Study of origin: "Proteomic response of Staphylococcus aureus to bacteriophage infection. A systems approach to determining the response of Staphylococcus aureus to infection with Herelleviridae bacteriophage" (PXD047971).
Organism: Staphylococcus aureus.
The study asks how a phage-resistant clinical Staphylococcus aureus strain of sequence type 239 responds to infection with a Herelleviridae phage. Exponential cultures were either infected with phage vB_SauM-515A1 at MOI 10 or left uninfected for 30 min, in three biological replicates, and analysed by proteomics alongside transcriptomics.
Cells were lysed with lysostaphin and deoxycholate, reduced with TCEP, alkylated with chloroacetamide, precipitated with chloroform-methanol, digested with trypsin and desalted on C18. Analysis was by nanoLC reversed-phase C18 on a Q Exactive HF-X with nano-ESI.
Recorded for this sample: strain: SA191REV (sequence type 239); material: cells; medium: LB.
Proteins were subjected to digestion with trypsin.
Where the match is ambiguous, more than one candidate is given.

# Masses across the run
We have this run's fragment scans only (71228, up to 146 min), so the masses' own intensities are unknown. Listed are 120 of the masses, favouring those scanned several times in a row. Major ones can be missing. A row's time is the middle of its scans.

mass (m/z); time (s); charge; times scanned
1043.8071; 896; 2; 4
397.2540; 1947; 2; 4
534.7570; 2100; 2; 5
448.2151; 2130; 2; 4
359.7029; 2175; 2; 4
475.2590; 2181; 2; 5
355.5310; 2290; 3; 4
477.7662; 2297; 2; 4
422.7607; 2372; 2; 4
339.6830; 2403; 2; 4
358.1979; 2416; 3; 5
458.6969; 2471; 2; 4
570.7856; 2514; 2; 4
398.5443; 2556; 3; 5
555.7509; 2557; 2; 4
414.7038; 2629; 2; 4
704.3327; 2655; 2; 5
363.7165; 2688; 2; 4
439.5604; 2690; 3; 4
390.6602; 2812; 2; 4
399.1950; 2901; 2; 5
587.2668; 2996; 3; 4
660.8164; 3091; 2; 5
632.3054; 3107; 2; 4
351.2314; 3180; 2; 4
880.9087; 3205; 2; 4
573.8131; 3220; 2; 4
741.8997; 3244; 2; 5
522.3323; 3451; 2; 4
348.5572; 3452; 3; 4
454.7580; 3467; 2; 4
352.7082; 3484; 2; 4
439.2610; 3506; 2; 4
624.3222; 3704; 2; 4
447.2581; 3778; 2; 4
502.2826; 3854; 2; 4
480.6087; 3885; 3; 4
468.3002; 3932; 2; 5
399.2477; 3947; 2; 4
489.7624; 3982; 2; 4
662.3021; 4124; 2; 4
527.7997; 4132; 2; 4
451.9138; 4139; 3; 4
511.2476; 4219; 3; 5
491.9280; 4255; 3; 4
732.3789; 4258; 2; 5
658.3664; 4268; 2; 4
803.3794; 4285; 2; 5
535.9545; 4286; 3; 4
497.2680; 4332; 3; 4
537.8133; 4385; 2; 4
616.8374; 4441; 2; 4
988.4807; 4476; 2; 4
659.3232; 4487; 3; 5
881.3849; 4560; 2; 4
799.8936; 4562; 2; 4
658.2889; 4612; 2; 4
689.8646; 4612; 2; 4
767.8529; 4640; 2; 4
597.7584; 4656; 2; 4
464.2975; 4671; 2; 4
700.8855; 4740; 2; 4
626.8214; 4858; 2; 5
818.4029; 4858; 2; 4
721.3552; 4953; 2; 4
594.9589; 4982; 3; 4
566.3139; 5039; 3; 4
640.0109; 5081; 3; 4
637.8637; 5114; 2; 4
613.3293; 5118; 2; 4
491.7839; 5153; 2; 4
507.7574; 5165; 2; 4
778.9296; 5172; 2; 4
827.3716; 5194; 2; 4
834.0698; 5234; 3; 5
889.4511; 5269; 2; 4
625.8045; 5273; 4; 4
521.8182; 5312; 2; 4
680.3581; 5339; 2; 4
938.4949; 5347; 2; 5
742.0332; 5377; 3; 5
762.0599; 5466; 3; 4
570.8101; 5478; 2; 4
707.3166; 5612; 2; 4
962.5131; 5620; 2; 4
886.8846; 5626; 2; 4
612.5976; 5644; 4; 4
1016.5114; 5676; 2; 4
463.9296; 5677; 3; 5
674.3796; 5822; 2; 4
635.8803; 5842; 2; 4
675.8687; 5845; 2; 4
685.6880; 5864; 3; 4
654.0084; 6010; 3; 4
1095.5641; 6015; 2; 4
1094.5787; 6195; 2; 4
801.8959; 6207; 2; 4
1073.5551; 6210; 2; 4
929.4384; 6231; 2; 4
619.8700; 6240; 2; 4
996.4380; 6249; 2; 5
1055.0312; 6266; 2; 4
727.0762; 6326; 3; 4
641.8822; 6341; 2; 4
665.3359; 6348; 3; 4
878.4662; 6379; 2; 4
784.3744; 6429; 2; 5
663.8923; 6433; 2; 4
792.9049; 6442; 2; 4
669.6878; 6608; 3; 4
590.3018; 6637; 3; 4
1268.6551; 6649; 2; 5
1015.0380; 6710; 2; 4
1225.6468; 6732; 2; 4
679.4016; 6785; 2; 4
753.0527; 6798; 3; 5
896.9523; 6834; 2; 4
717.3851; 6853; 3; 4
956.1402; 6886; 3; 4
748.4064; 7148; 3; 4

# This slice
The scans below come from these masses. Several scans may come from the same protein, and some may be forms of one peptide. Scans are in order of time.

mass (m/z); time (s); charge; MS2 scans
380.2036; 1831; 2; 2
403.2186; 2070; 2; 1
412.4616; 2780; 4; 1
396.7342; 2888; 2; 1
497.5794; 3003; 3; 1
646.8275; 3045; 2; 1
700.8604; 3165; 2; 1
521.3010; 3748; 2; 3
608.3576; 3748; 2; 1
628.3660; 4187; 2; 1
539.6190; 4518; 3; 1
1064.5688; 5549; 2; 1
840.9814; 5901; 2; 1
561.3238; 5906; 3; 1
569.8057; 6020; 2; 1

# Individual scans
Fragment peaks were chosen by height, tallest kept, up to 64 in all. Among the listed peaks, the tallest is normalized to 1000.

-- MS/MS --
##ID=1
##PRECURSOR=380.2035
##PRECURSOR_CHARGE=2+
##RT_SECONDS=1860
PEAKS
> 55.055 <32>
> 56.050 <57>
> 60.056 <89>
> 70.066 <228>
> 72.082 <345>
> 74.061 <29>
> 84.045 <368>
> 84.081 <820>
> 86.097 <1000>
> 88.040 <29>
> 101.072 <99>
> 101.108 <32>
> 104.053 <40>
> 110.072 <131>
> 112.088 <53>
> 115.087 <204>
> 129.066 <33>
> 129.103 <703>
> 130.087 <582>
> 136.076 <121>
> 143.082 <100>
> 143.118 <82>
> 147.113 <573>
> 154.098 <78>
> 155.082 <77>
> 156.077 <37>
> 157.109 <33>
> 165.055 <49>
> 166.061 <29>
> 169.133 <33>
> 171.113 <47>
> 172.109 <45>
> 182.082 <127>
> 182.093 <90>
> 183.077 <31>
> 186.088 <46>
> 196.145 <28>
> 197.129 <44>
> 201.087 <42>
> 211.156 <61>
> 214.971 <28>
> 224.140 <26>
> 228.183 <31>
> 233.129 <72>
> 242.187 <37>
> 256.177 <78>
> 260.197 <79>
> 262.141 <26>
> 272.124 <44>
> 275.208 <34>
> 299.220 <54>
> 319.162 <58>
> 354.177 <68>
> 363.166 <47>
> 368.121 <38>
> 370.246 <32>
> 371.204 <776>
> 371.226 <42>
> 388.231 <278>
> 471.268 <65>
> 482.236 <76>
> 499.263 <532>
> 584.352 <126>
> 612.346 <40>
Rank 1: unknown

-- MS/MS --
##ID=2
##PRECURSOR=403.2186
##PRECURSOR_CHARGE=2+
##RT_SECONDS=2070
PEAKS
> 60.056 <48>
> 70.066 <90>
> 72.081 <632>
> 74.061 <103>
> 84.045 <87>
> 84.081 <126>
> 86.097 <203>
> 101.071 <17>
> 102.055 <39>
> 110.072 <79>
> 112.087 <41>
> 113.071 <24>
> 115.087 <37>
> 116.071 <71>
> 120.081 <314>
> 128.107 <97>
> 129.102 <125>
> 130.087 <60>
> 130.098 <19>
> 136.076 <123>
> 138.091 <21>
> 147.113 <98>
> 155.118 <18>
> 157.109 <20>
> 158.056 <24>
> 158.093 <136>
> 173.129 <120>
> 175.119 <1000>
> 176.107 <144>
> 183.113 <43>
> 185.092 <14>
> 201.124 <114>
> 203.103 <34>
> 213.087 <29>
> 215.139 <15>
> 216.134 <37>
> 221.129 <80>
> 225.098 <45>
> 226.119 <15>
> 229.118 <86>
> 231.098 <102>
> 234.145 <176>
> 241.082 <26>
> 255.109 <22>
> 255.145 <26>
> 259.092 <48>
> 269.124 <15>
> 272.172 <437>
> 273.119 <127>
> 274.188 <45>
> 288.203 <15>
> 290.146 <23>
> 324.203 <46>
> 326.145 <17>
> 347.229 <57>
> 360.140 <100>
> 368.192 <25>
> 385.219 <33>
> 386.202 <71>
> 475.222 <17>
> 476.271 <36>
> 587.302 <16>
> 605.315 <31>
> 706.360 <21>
Rank 1: VTEEISK
Confidence: 99%
Competing matches: none
From: Multifunctional fusion protein (secD, A0A8G2HXI3)
Identified fragments: 72.08 = imm. V | 74.06 = imm. T | 84.05 = imm. E-H2O | 84.08 = imm. K-NH3 | 86.10 = imm. L/I | 102.06 = imm. E | 129.10 = y1-H2O | 130.09 = y1-NH3 | 147.11 = y1 | 173.13 = a2 | 183.11 = b2-H2O | 201.12 = b2 | 216.13 = y2-H2O | 234.15 = y2 | 347.23 = y3 | 360.14 = int(TEE) | 476.27 = y4 | 587.30 = y5-H2O | 605.32 = y5 | 706.36 = y6

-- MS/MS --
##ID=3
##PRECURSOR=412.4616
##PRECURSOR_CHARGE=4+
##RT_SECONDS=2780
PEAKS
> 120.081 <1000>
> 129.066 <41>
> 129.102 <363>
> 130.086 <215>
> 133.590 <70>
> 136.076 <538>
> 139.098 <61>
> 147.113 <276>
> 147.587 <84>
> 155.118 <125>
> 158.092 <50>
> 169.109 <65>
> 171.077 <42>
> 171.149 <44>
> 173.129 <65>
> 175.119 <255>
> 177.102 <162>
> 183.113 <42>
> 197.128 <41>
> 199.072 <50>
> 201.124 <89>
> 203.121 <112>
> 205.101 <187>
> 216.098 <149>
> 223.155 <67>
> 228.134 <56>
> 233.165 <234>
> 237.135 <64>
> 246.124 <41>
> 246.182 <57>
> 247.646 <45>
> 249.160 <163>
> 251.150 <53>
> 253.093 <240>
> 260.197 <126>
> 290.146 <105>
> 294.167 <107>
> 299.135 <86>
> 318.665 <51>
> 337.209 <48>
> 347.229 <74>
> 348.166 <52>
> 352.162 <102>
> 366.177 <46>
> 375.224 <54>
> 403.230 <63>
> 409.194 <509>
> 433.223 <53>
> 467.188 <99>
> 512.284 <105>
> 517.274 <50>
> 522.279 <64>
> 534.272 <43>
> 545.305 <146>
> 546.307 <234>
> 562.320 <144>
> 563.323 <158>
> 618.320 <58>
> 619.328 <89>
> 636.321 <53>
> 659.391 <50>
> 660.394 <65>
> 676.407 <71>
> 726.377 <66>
Rank 1: RHDINEGVDVHDLK
Confidence: 99%
Competing matches: none
From: Multifunctional fusion protein (secD, A0A8G2HXI3)
Identified fragments: 129.10 = y1-H2O | 130.09 = y1-NH3 | 147.11 = y1 | 147.59 = b2++ | 205.10 = b3++ | 260.20 = y2 | 294.17 = b2 | 318.67 = b5++ | 352.16 = int(DVH) | 366.18 = int(HDI) | 375.22 = y3 | 409.19 = b3 | 433.22 = y8-NH3++ | 467.19 = int(DVHD) | 512.28 = y4 | 522.28 = b4 | 636.32 = b5 | 726.38 = y6

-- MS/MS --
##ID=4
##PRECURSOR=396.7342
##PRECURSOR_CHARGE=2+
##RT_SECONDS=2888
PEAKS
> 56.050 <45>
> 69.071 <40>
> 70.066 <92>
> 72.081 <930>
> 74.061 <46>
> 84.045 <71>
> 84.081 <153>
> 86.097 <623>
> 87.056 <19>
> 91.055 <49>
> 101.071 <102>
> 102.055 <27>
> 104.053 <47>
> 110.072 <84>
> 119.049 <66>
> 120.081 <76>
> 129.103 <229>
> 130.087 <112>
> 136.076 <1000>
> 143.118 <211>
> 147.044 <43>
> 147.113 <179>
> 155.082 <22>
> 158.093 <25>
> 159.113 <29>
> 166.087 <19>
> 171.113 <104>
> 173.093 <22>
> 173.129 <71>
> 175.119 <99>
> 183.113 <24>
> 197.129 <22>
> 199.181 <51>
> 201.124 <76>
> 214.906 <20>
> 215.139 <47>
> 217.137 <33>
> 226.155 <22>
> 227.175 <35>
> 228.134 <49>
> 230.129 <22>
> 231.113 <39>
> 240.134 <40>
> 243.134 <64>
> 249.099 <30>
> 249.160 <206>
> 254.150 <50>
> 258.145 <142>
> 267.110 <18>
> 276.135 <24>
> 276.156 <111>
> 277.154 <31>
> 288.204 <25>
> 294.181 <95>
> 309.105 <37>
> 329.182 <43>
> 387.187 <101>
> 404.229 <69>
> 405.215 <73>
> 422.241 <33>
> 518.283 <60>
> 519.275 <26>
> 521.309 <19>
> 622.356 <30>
Rank 1: VATVQFK
Confidence: 99%
Competing matches: none
From: Multifunctional fusion protein (secD, A0A8G2HXI3)
Identified fragments: 72.08 = imm. V | 74.06 = imm. T | 84.05 = imm. Q-NH3 | 84.08 = imm. K-NH3 | 101.07 = imm. Q | 120.08 = imm. F | 129.10 = y1-H2O | 130.09 = y1-NH3 | 143.12 = a2 | 147.11 = y1 | 171.11 = b2 | 254.15 = b3-H2O | 277.15 = y2-NH3 | 294.18 = y2 | 329.18 = int(TVQ) | 404.23 = y3-H2O | 405.22 = y3-NH3 | 422.24 = y3 | 521.31 = y4 | 622.36 = y5

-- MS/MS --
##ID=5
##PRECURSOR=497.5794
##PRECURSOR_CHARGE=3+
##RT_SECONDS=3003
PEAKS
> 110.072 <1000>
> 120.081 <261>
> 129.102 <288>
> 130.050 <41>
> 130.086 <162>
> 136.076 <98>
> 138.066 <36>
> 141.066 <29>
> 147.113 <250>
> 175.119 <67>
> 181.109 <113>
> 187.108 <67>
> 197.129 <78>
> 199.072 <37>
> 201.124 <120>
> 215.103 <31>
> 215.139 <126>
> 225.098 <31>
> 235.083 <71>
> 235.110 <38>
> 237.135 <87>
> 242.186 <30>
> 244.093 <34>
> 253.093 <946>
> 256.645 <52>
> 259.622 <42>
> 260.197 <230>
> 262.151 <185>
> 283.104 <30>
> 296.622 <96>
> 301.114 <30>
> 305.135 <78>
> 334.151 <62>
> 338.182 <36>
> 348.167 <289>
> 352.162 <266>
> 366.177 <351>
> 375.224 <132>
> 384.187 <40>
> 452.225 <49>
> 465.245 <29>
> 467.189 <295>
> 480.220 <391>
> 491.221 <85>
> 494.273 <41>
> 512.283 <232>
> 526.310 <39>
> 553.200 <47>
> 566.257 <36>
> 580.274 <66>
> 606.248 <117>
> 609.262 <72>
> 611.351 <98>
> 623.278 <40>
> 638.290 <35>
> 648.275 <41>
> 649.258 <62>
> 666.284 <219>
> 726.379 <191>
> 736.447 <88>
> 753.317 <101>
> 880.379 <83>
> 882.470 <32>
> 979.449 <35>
Against scan 3, the neutral mass is about 156.10 Da lighter. Shared peaks include that scan's y1, y2, y3, y4 and y6. Moved by the same mass: scan 3's b3 to 253.09 (b2 here), b4 to 366.18 (b3 here), b5 to 480.22 (b4 here).
Rank 1: HDINEGVDVHDLK
Confidence: 99%
Competing matches: none
From: Multifunctional fusion protein (secD, A0A8G2HXI3)
Identified fragments: 110.07 = imm. H | 129.10 = y1-H2O | 130.09 = y1-NH3 | 147.11 = y1 | 187.11 = int(VD-CO) | 215.10 = int(VD) | 225.10 = a2 | 235.08 = b2-H2O | 237.14 = int(VH) | 242.19 = y2-H2O | 244.09 = int(NE) | 253.09 = b2 | 256.65 = y4++ | 260.20 = y2 | 283.10 = int(NEG-H2O) | 296.62 = b5-NH3++ | 301.11 = int(NEG) | 305.14 = b5++ | 338.18 = a3 | 348.17 = b3-H2O | 352.16 = int(DVH) | 366.18 = b3 | 375.22 = y3 | 452.23 = a4 | 465.25 = int(VHDL) | 467.19 = int(DVHD) | 480.22 = b4 | 494.27 = y4-H2O | 512.28 = y4 | 609.26 = b5 | 611.35 = y5 | 638.29 = a6 | 648.28 = b6-H2O | 649.26 = b6-NH3 | 666.28 = b6 | 726.38 = y6 | 880.38 = b8 | 882.47 = y8 | 979.45 = b9

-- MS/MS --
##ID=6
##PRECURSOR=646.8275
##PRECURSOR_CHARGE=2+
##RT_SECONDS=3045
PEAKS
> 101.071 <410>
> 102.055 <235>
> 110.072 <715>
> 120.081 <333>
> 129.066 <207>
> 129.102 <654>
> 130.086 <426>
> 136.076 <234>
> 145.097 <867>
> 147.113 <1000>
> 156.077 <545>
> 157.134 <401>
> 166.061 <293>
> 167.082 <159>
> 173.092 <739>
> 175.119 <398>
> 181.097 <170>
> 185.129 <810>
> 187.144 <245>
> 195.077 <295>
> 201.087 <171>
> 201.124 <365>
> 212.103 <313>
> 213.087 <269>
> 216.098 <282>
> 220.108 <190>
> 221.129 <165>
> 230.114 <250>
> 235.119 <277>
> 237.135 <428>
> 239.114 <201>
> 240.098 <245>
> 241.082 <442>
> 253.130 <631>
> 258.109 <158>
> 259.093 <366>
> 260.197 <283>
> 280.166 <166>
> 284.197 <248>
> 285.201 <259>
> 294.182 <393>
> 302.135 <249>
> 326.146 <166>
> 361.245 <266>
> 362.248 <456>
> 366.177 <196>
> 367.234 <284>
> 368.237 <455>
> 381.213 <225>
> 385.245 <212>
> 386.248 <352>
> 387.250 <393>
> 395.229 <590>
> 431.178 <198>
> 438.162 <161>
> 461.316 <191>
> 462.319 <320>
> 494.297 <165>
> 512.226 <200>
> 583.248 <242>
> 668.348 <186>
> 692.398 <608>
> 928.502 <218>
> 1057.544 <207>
Rank 1: QETNQPTVTFK
Confidence: 99%
Competing matches: none
From: Multifunctional fusion protein (secD, A0A8G2HXI3)
Identified fragments: 101.07 = a1 | 102.06 = imm. E | 120.08 = imm. F | 129.10 = y1-H2O | 130.09 = y1-NH3 | 147.11 = y1 | 230.11 = a2 | 240.10 = b2-H2O | 241.08 = b2-NH3 | 258.11 = b2 | 294.18 = y2 | 395.23 = y3 | 494.30 = y4 | 583.25 = b5-H2O | 692.40 = y6

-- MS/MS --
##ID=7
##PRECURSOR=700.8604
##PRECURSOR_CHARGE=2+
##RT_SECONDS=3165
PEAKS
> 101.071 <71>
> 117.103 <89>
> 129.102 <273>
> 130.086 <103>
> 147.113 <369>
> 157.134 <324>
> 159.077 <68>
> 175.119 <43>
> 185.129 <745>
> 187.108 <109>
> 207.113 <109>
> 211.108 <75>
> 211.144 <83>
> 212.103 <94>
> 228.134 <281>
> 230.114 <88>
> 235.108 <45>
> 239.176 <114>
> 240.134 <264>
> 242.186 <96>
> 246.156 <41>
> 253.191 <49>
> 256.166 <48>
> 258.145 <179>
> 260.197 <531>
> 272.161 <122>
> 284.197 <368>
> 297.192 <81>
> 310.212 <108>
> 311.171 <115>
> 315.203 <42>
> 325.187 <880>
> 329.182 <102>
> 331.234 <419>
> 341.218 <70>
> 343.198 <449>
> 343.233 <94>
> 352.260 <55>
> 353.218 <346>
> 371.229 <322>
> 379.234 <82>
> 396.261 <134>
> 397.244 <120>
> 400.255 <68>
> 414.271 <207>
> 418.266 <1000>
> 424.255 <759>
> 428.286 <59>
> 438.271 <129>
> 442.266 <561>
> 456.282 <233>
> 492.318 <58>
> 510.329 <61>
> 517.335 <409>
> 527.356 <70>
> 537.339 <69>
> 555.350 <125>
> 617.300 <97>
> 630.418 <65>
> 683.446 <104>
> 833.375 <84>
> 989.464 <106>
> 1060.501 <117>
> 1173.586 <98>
Rank 1: VQLAGVTDQNEAR
Confidence: 90%
Competing matches: none
From: Multifunctional fusion protein (secD, A0A8G2HXI3)
Identified fragments: 101.07 = imm. Q | 175.12 = y1 | 211.11 = b2-NH3 | 228.13 = b2 | 246.16 = y2 | 341.22 = b3 | 617.30 = y5 | 833.38 = y7 | 989.46 = y9 | 1060.50 = y10 | 1173.59 = y11

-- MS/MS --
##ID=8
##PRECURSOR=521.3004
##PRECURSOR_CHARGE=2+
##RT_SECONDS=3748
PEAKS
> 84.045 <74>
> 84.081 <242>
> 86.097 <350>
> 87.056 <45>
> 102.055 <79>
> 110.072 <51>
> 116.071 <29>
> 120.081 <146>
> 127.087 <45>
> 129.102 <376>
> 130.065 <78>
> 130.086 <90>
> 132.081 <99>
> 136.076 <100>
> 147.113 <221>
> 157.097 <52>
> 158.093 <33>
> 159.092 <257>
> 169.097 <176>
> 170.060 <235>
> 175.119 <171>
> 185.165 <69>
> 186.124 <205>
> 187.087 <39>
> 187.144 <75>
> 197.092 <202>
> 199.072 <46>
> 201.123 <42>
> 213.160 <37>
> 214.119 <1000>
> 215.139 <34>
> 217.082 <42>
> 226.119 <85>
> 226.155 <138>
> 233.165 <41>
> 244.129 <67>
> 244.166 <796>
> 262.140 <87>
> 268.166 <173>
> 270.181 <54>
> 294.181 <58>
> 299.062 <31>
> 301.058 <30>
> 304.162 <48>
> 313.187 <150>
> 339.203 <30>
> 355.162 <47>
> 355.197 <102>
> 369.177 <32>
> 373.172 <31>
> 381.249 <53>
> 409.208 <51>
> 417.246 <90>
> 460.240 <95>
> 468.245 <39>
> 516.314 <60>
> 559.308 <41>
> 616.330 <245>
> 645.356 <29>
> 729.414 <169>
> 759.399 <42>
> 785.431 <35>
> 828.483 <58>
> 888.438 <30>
Rank 1: VNVLGVSEPK
Confidence: 99%
Competing matches: none
From: Multifunctional fusion protein (secD, A0A8G2HXI3)
Identified fragments: 84.05 = imm. E-H2O | 84.08 = imm. K-NH3 | 86.10 = imm. L/I | 87.06 = imm. N | 102.06 = imm. E | 129.10 = y1-H2O | 130.09 = y1-NH3 | 147.11 = y1 | 157.10 = int(GV) | 185.17 = int(VL-CO) | 186.12 = a2 | 197.09 = b2-NH3 | 199.07 = int(SE-H2O) | 213.16 = int(VL) | 214.12 = b2 | 217.08 = int(SE) | 226.12 = int(GVS-H2O) | 226.16 = y2-H2O | 244.13 = int(GVS) | 244.17 = y2 | 270.18 = int(VLG) | 313.19 = b3 | 355.20 = y3-H2O | 373.17 = int(GVSE) | 460.24 = y4 | 559.31 = y5 | 616.33 = y6 | 729.41 = y7 | 828.48 = y8

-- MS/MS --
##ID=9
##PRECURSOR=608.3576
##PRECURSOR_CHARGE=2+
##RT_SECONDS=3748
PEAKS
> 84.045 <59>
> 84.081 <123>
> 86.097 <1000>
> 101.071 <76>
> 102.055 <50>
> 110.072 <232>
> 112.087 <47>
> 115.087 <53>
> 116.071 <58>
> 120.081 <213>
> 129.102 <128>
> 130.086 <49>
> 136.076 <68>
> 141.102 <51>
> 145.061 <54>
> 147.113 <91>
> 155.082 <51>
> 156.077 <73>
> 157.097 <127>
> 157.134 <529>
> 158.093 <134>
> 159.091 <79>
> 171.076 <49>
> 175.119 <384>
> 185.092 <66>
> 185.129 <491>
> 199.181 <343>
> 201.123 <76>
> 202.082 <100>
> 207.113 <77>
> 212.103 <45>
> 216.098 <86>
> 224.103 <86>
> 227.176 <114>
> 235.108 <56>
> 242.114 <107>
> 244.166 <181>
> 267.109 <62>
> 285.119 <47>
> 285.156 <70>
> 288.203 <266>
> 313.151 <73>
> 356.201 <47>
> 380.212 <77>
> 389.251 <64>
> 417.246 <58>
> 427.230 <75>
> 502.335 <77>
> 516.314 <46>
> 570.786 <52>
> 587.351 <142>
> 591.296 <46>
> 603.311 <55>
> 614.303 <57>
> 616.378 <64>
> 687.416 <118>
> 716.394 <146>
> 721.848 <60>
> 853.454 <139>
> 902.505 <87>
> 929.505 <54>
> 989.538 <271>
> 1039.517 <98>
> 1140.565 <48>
Rank 1: ILSSQANLTIR
Confidence: 99%
Competing matches: none
From: Multifunctional fusion protein (secD, A0A8G2HXI3)
Identified fragments: 84.05 = imm. Q-NH3 | 86.10 = imm. L/I | 101.07 = imm. Q | 112.09 = imm. R-NH3 | 158.09 = y1-NH3 | 175.12 = y1 | 199.18 = a2 | 227.18 = b2 | 288.20 = y2 | 389.25 = y3 | 427.23 = int(QANL) | 502.34 = y4 | 616.38 = y5 | 687.42 = y6 | 902.51 = y8 | 989.54 = y9
Probable co-eluting peptide: ALVPSGASTGEHEAVELR (3+), giving 185.13 = b2 | 417.25 = y3 | 516.31 = y4 | 587.35 = y5 | 716.39 = y6 | 853.45 = y7 | 1039.52 = y9 | 1140.57 = y10

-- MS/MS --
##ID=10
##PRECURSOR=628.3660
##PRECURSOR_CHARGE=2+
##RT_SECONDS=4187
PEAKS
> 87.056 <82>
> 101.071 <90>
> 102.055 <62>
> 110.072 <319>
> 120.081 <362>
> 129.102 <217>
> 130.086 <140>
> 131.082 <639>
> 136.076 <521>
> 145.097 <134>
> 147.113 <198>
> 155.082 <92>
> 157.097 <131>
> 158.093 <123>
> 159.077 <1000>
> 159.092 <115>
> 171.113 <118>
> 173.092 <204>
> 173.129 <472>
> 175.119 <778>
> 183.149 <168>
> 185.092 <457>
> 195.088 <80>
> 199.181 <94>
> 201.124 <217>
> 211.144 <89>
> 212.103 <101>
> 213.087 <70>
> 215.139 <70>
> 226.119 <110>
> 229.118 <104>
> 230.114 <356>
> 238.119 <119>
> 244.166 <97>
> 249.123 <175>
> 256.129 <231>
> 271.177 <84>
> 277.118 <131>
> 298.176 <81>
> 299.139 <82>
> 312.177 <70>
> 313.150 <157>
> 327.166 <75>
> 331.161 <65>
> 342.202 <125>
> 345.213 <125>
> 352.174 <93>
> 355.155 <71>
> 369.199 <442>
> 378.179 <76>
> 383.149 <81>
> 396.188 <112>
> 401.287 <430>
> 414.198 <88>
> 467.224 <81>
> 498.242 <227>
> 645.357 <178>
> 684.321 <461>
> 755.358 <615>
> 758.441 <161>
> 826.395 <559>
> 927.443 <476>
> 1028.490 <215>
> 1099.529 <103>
Rank 1: TVSPIIGQELAK
Confidence: 70%
Competing matches: TVSPLIGQELAK - 10%
Leucine and isoleucine cannot be told apart here.
From: Multifunctional fusion protein (secD, A0A8G2HXI3), if the peptide is right
Identified fragments (best match): 101.07 = imm. Q | 102.06 = imm. E | 129.10 = y1-H2O | 130.09 = y1-NH3 | 147.11 = y1 | 173.13 = a2 | 201.12 = b2 | 645.36 = y6 | 758.44 = y7

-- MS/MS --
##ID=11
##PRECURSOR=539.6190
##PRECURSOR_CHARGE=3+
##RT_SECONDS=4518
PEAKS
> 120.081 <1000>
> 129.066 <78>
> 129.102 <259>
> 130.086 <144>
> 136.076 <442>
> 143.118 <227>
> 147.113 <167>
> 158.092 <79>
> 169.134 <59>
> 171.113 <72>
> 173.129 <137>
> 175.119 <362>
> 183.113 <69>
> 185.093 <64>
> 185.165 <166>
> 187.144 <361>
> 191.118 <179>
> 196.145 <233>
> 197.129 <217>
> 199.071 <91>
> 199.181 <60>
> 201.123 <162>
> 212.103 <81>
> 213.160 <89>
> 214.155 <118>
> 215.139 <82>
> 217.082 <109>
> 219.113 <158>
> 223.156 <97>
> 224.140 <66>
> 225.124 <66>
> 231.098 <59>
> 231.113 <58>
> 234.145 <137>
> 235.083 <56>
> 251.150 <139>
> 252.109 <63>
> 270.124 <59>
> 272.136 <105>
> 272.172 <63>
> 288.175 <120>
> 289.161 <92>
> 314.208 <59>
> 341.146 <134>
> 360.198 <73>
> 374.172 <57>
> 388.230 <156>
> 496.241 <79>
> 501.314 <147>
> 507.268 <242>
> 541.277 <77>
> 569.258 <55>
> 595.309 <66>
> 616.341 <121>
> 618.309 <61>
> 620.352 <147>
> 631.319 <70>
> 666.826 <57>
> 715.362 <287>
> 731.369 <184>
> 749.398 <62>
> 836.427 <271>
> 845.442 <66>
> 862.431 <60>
Rank 1: VITTTEQIDDIVNR
Confidence: 99%
Competing matches: none
From: Multifunctional fusion protein (secD, A0A8G2HXI3)
Identified fragments: 158.09 = y1-NH3 | 175.12 = y1 | 185.17 = a2 | 213.16 = b2 | 272.14 = y2-NH3 | 289.16 = y2 | 314.21 = b3 | 388.23 = y3 | 501.31 = y4 | 616.34 = y5 | 731.37 = y6

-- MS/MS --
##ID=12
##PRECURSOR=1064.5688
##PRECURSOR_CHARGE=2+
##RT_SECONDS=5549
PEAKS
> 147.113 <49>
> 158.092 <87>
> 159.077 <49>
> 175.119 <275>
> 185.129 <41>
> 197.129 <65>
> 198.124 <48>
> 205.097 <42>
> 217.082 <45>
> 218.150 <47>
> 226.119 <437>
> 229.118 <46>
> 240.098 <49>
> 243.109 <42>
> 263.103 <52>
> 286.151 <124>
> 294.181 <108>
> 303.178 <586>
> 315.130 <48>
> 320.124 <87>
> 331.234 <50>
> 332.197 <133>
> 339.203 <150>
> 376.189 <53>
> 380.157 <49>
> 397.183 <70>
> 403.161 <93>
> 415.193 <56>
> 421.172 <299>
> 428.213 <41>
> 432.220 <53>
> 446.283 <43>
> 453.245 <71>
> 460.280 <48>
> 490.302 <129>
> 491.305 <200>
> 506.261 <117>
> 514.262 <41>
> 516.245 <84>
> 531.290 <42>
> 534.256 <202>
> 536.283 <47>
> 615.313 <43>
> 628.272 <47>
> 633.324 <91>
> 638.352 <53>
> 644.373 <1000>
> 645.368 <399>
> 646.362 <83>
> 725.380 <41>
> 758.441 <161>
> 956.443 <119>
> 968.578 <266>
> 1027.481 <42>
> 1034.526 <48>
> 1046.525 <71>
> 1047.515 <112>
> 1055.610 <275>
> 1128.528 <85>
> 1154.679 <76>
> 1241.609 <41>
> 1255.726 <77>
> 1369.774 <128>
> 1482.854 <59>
Rank 1: FGDTPQINTVSPIIGQELAK
Confidence: 99%
Competing matches: none
From: Multifunctional fusion protein (secD, A0A8G2HXI3)
Identified fragments: 147.11 = y1 | 205.10 = b2 | 218.15 = y2 | 315.13 = int(GQE) | 320.12 = b3 | 331.23 = y3 | 339.20 = int(PQI) | 403.16 = b4-H2O | 421.17 = b4 | 428.21 = int(IGQE) | 453.25 = int(PQIN) | 460.28 = y4 | 628.27 = b6-H2O | 638.35 = int(PIIGQE) | 758.44 = y7 | 956.44 = b9-H2O | 968.58 = y9 | 1055.61 = y10 | 1154.68 = y11 | 1255.73 = y12 | 1369.77 = y13 | 1482.85 = y14

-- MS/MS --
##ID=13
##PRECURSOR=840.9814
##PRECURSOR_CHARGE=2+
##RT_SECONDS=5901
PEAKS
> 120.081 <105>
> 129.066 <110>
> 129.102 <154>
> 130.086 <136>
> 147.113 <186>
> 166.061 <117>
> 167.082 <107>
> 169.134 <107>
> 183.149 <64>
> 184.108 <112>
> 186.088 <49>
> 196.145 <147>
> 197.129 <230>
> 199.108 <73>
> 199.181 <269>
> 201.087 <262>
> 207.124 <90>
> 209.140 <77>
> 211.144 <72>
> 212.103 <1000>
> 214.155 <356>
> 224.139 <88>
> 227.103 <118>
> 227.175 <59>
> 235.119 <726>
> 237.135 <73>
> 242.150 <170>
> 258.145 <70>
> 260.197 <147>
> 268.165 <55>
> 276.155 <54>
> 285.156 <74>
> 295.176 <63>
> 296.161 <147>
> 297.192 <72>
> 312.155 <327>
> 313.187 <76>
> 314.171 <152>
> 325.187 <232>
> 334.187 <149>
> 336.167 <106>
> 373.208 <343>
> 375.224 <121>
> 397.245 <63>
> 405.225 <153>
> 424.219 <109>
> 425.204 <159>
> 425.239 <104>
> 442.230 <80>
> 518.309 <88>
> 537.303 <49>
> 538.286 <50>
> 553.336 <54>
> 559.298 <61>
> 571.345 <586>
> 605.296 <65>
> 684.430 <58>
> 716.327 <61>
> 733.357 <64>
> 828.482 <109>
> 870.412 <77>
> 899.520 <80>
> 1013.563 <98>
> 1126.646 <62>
Rank 1: QIAELLNAGSLPVDLK
Confidence: 99%
Competing matches: none
From: Multifunctional fusion protein (secD, A0A8G2HXI3)
Identified fragments: 129.10 = y1-H2O | 130.09 = y1-NH3 | 147.11 = y1 | 214.16 = a2 | 224.14 = b2-H2O | 242.15 = b2 | 258.15 = int(GSL) | 260.20 = y2 | 295.18 = b3-H2O | 296.16 = b3-NH3 | 312.16 = int(PVD) | 313.19 = b3 | 314.17 = int(IAE) | 375.22 = y3 | 397.25 = int(SLPV) | 424.22 = b4-H2O | 425.20 = b4-NH3 | 425.24 = int(LPVD) | 442.23 = b4 | 537.30 = b5-H2O | 538.29 = b5-NH3 | 553.34 = y5-H2O | 571.35 = y5 | 684.43 = y6 | 828.48 = y8 | 899.52 = y9 | 1013.56 = y10 | 1126.65 = y11
Probable co-eluting peptide: LLPNIPHVAIFDTAFHQTMPEK (3+), giving 227.18 = b2 | 276.16 = y2 | 373.21 = y3 | 605.30 = y5 | 733.36 = y6 | 870.41 = y7

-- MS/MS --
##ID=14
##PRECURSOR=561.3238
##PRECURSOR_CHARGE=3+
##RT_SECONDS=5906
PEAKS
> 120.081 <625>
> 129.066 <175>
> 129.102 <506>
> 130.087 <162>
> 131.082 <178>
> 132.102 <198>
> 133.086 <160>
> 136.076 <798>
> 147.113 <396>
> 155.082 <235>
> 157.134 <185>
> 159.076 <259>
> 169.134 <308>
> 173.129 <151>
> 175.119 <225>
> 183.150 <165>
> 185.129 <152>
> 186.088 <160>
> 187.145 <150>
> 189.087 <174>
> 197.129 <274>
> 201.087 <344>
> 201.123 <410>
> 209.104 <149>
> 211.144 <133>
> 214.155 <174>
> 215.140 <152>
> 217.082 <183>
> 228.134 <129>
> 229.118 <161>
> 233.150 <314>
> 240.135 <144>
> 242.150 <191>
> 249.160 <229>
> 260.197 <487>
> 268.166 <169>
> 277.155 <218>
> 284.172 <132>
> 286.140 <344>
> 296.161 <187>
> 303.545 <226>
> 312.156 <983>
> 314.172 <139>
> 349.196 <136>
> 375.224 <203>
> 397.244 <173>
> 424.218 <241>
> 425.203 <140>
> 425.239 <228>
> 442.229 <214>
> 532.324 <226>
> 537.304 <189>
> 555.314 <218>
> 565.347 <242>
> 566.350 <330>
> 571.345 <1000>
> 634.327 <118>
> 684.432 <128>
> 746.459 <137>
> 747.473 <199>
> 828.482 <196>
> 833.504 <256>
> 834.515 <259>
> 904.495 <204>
Rank 1: QIAELLNAGSLPVDLK via the M+1 peak
Confidence: 99%
Competing matches: none
From: Multifunctional fusion protein (secD, A0A8G2HXI3)
Identified fragments: 129.10 = y1-H2O | 130.09 = y1-NH3 | 147.11 = y1 | 214.16 = a2 | 242.15 = b2 | 260.20 = y2 | 296.16 = b3-NH3 | 312.16 = int(PVD) | 314.17 = int(IAE) | 375.22 = y3 | 397.24 = int(SLPV) | 424.22 = b4-H2O | 425.20 = b4-NH3 | 425.24 = int(LPVD) | 442.23 = b4 | 537.30 = b5-H2O | 555.31 = b5 | 571.35 = y5 | 684.43 = y6 | 828.48 = y8

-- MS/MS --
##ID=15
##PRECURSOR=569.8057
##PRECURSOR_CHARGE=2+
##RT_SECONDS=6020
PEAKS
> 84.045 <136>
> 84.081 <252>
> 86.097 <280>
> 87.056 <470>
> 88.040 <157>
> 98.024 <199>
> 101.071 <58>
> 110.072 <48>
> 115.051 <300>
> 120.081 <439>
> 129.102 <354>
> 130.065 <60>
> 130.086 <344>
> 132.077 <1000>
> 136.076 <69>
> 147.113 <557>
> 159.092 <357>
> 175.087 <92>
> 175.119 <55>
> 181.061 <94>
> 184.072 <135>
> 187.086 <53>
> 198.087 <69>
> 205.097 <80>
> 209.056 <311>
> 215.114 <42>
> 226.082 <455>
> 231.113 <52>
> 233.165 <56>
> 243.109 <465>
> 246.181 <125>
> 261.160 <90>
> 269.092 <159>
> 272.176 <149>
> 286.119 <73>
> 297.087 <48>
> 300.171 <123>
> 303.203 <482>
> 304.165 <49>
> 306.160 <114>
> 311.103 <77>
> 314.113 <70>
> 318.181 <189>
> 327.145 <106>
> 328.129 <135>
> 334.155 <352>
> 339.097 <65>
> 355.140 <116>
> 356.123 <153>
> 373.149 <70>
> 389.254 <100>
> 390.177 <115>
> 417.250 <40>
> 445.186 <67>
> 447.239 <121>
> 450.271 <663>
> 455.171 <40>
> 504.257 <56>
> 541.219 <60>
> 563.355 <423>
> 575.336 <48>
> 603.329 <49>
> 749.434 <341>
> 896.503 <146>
Rank 1: NQFWLFGVK
Confidence: 99%
Competing matches: none
From: Multifunctional fusion protein (secD, A0A8G2HXI3)
Identified fragments: 84.05 = imm. Q-NH3 | 84.08 = imm. K-NH3 | 86.10 = imm. L/I | 87.06 = a1 | 101.07 = imm. Q | 120.08 = imm. F | 129.10 = y1-H2O | 130.09 = y1-NH3 | 147.11 = y1 | 159.09 = imm. W | 205.10 = int(FG) | 215.11 = a2 | 226.08 = b2-NH3 | 233.17 = int(LF-CO) | 243.11 = b2 | 246.18 = y2 | 261.16 = int(LF) | 272.18 = int(WL-CO) | 300.17 = int(WL) | 303.20 = y3 | 304.17 = int(FGV) | 306.16 = int(FW-CO) | 318.18 = int(LFG) | 334.16 = int(FW) | 373.15 = b3-NH3 | 390.18 = b3 | 417.25 = int(LFGV) | 447.24 = int(FWL) | 450.27 = y4 | 504.26 = int(WLFG) | 563.36 = y5 | 749.43 = y6 | 896.50 = y7

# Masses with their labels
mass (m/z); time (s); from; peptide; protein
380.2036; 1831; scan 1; unlabelled; -
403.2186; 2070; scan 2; VTEEISK; secD
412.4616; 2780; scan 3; RHDINEGVDVHDLK; secD
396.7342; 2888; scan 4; VATVQFK; secD
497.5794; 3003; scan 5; HDINEGVDVHDLK; secD
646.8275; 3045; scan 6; QETNQPTVTFK; secD
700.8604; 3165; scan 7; VQLAGVTDQNEAR; secD
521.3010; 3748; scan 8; VNVLGVSEPK; secD
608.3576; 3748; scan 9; ILSSQANLTIR; secD
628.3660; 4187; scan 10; TVSPIIGQELAK (uncertain); secD, if the peptide is right
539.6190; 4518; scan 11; VITTTEQIDDIVNR; secD
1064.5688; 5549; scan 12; FGDTPQINTVSPIIGQELAK; secD
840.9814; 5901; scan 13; QIAELLNAGSLPVDLK; secD
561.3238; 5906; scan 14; QIAELLNAGSLPVDLK via the M+1 peak; secD
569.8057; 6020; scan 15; NQFWLFGVK; secD

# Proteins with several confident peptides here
- Scans 2, 3, 4, 5, 6, 7, 8, 9, 11, 12, 13, 14 and 15: 12 peptides of Multifunctional fusion protein (secD, A0A8G2HXI3). These scans cover residues 73-82, 93-105, 107-117, 141-151, 161-167, 228-243, 420-428, 432-445, 528-534, 553-572 and 658-671 of its 759 residues. Scan 10 may belong here too.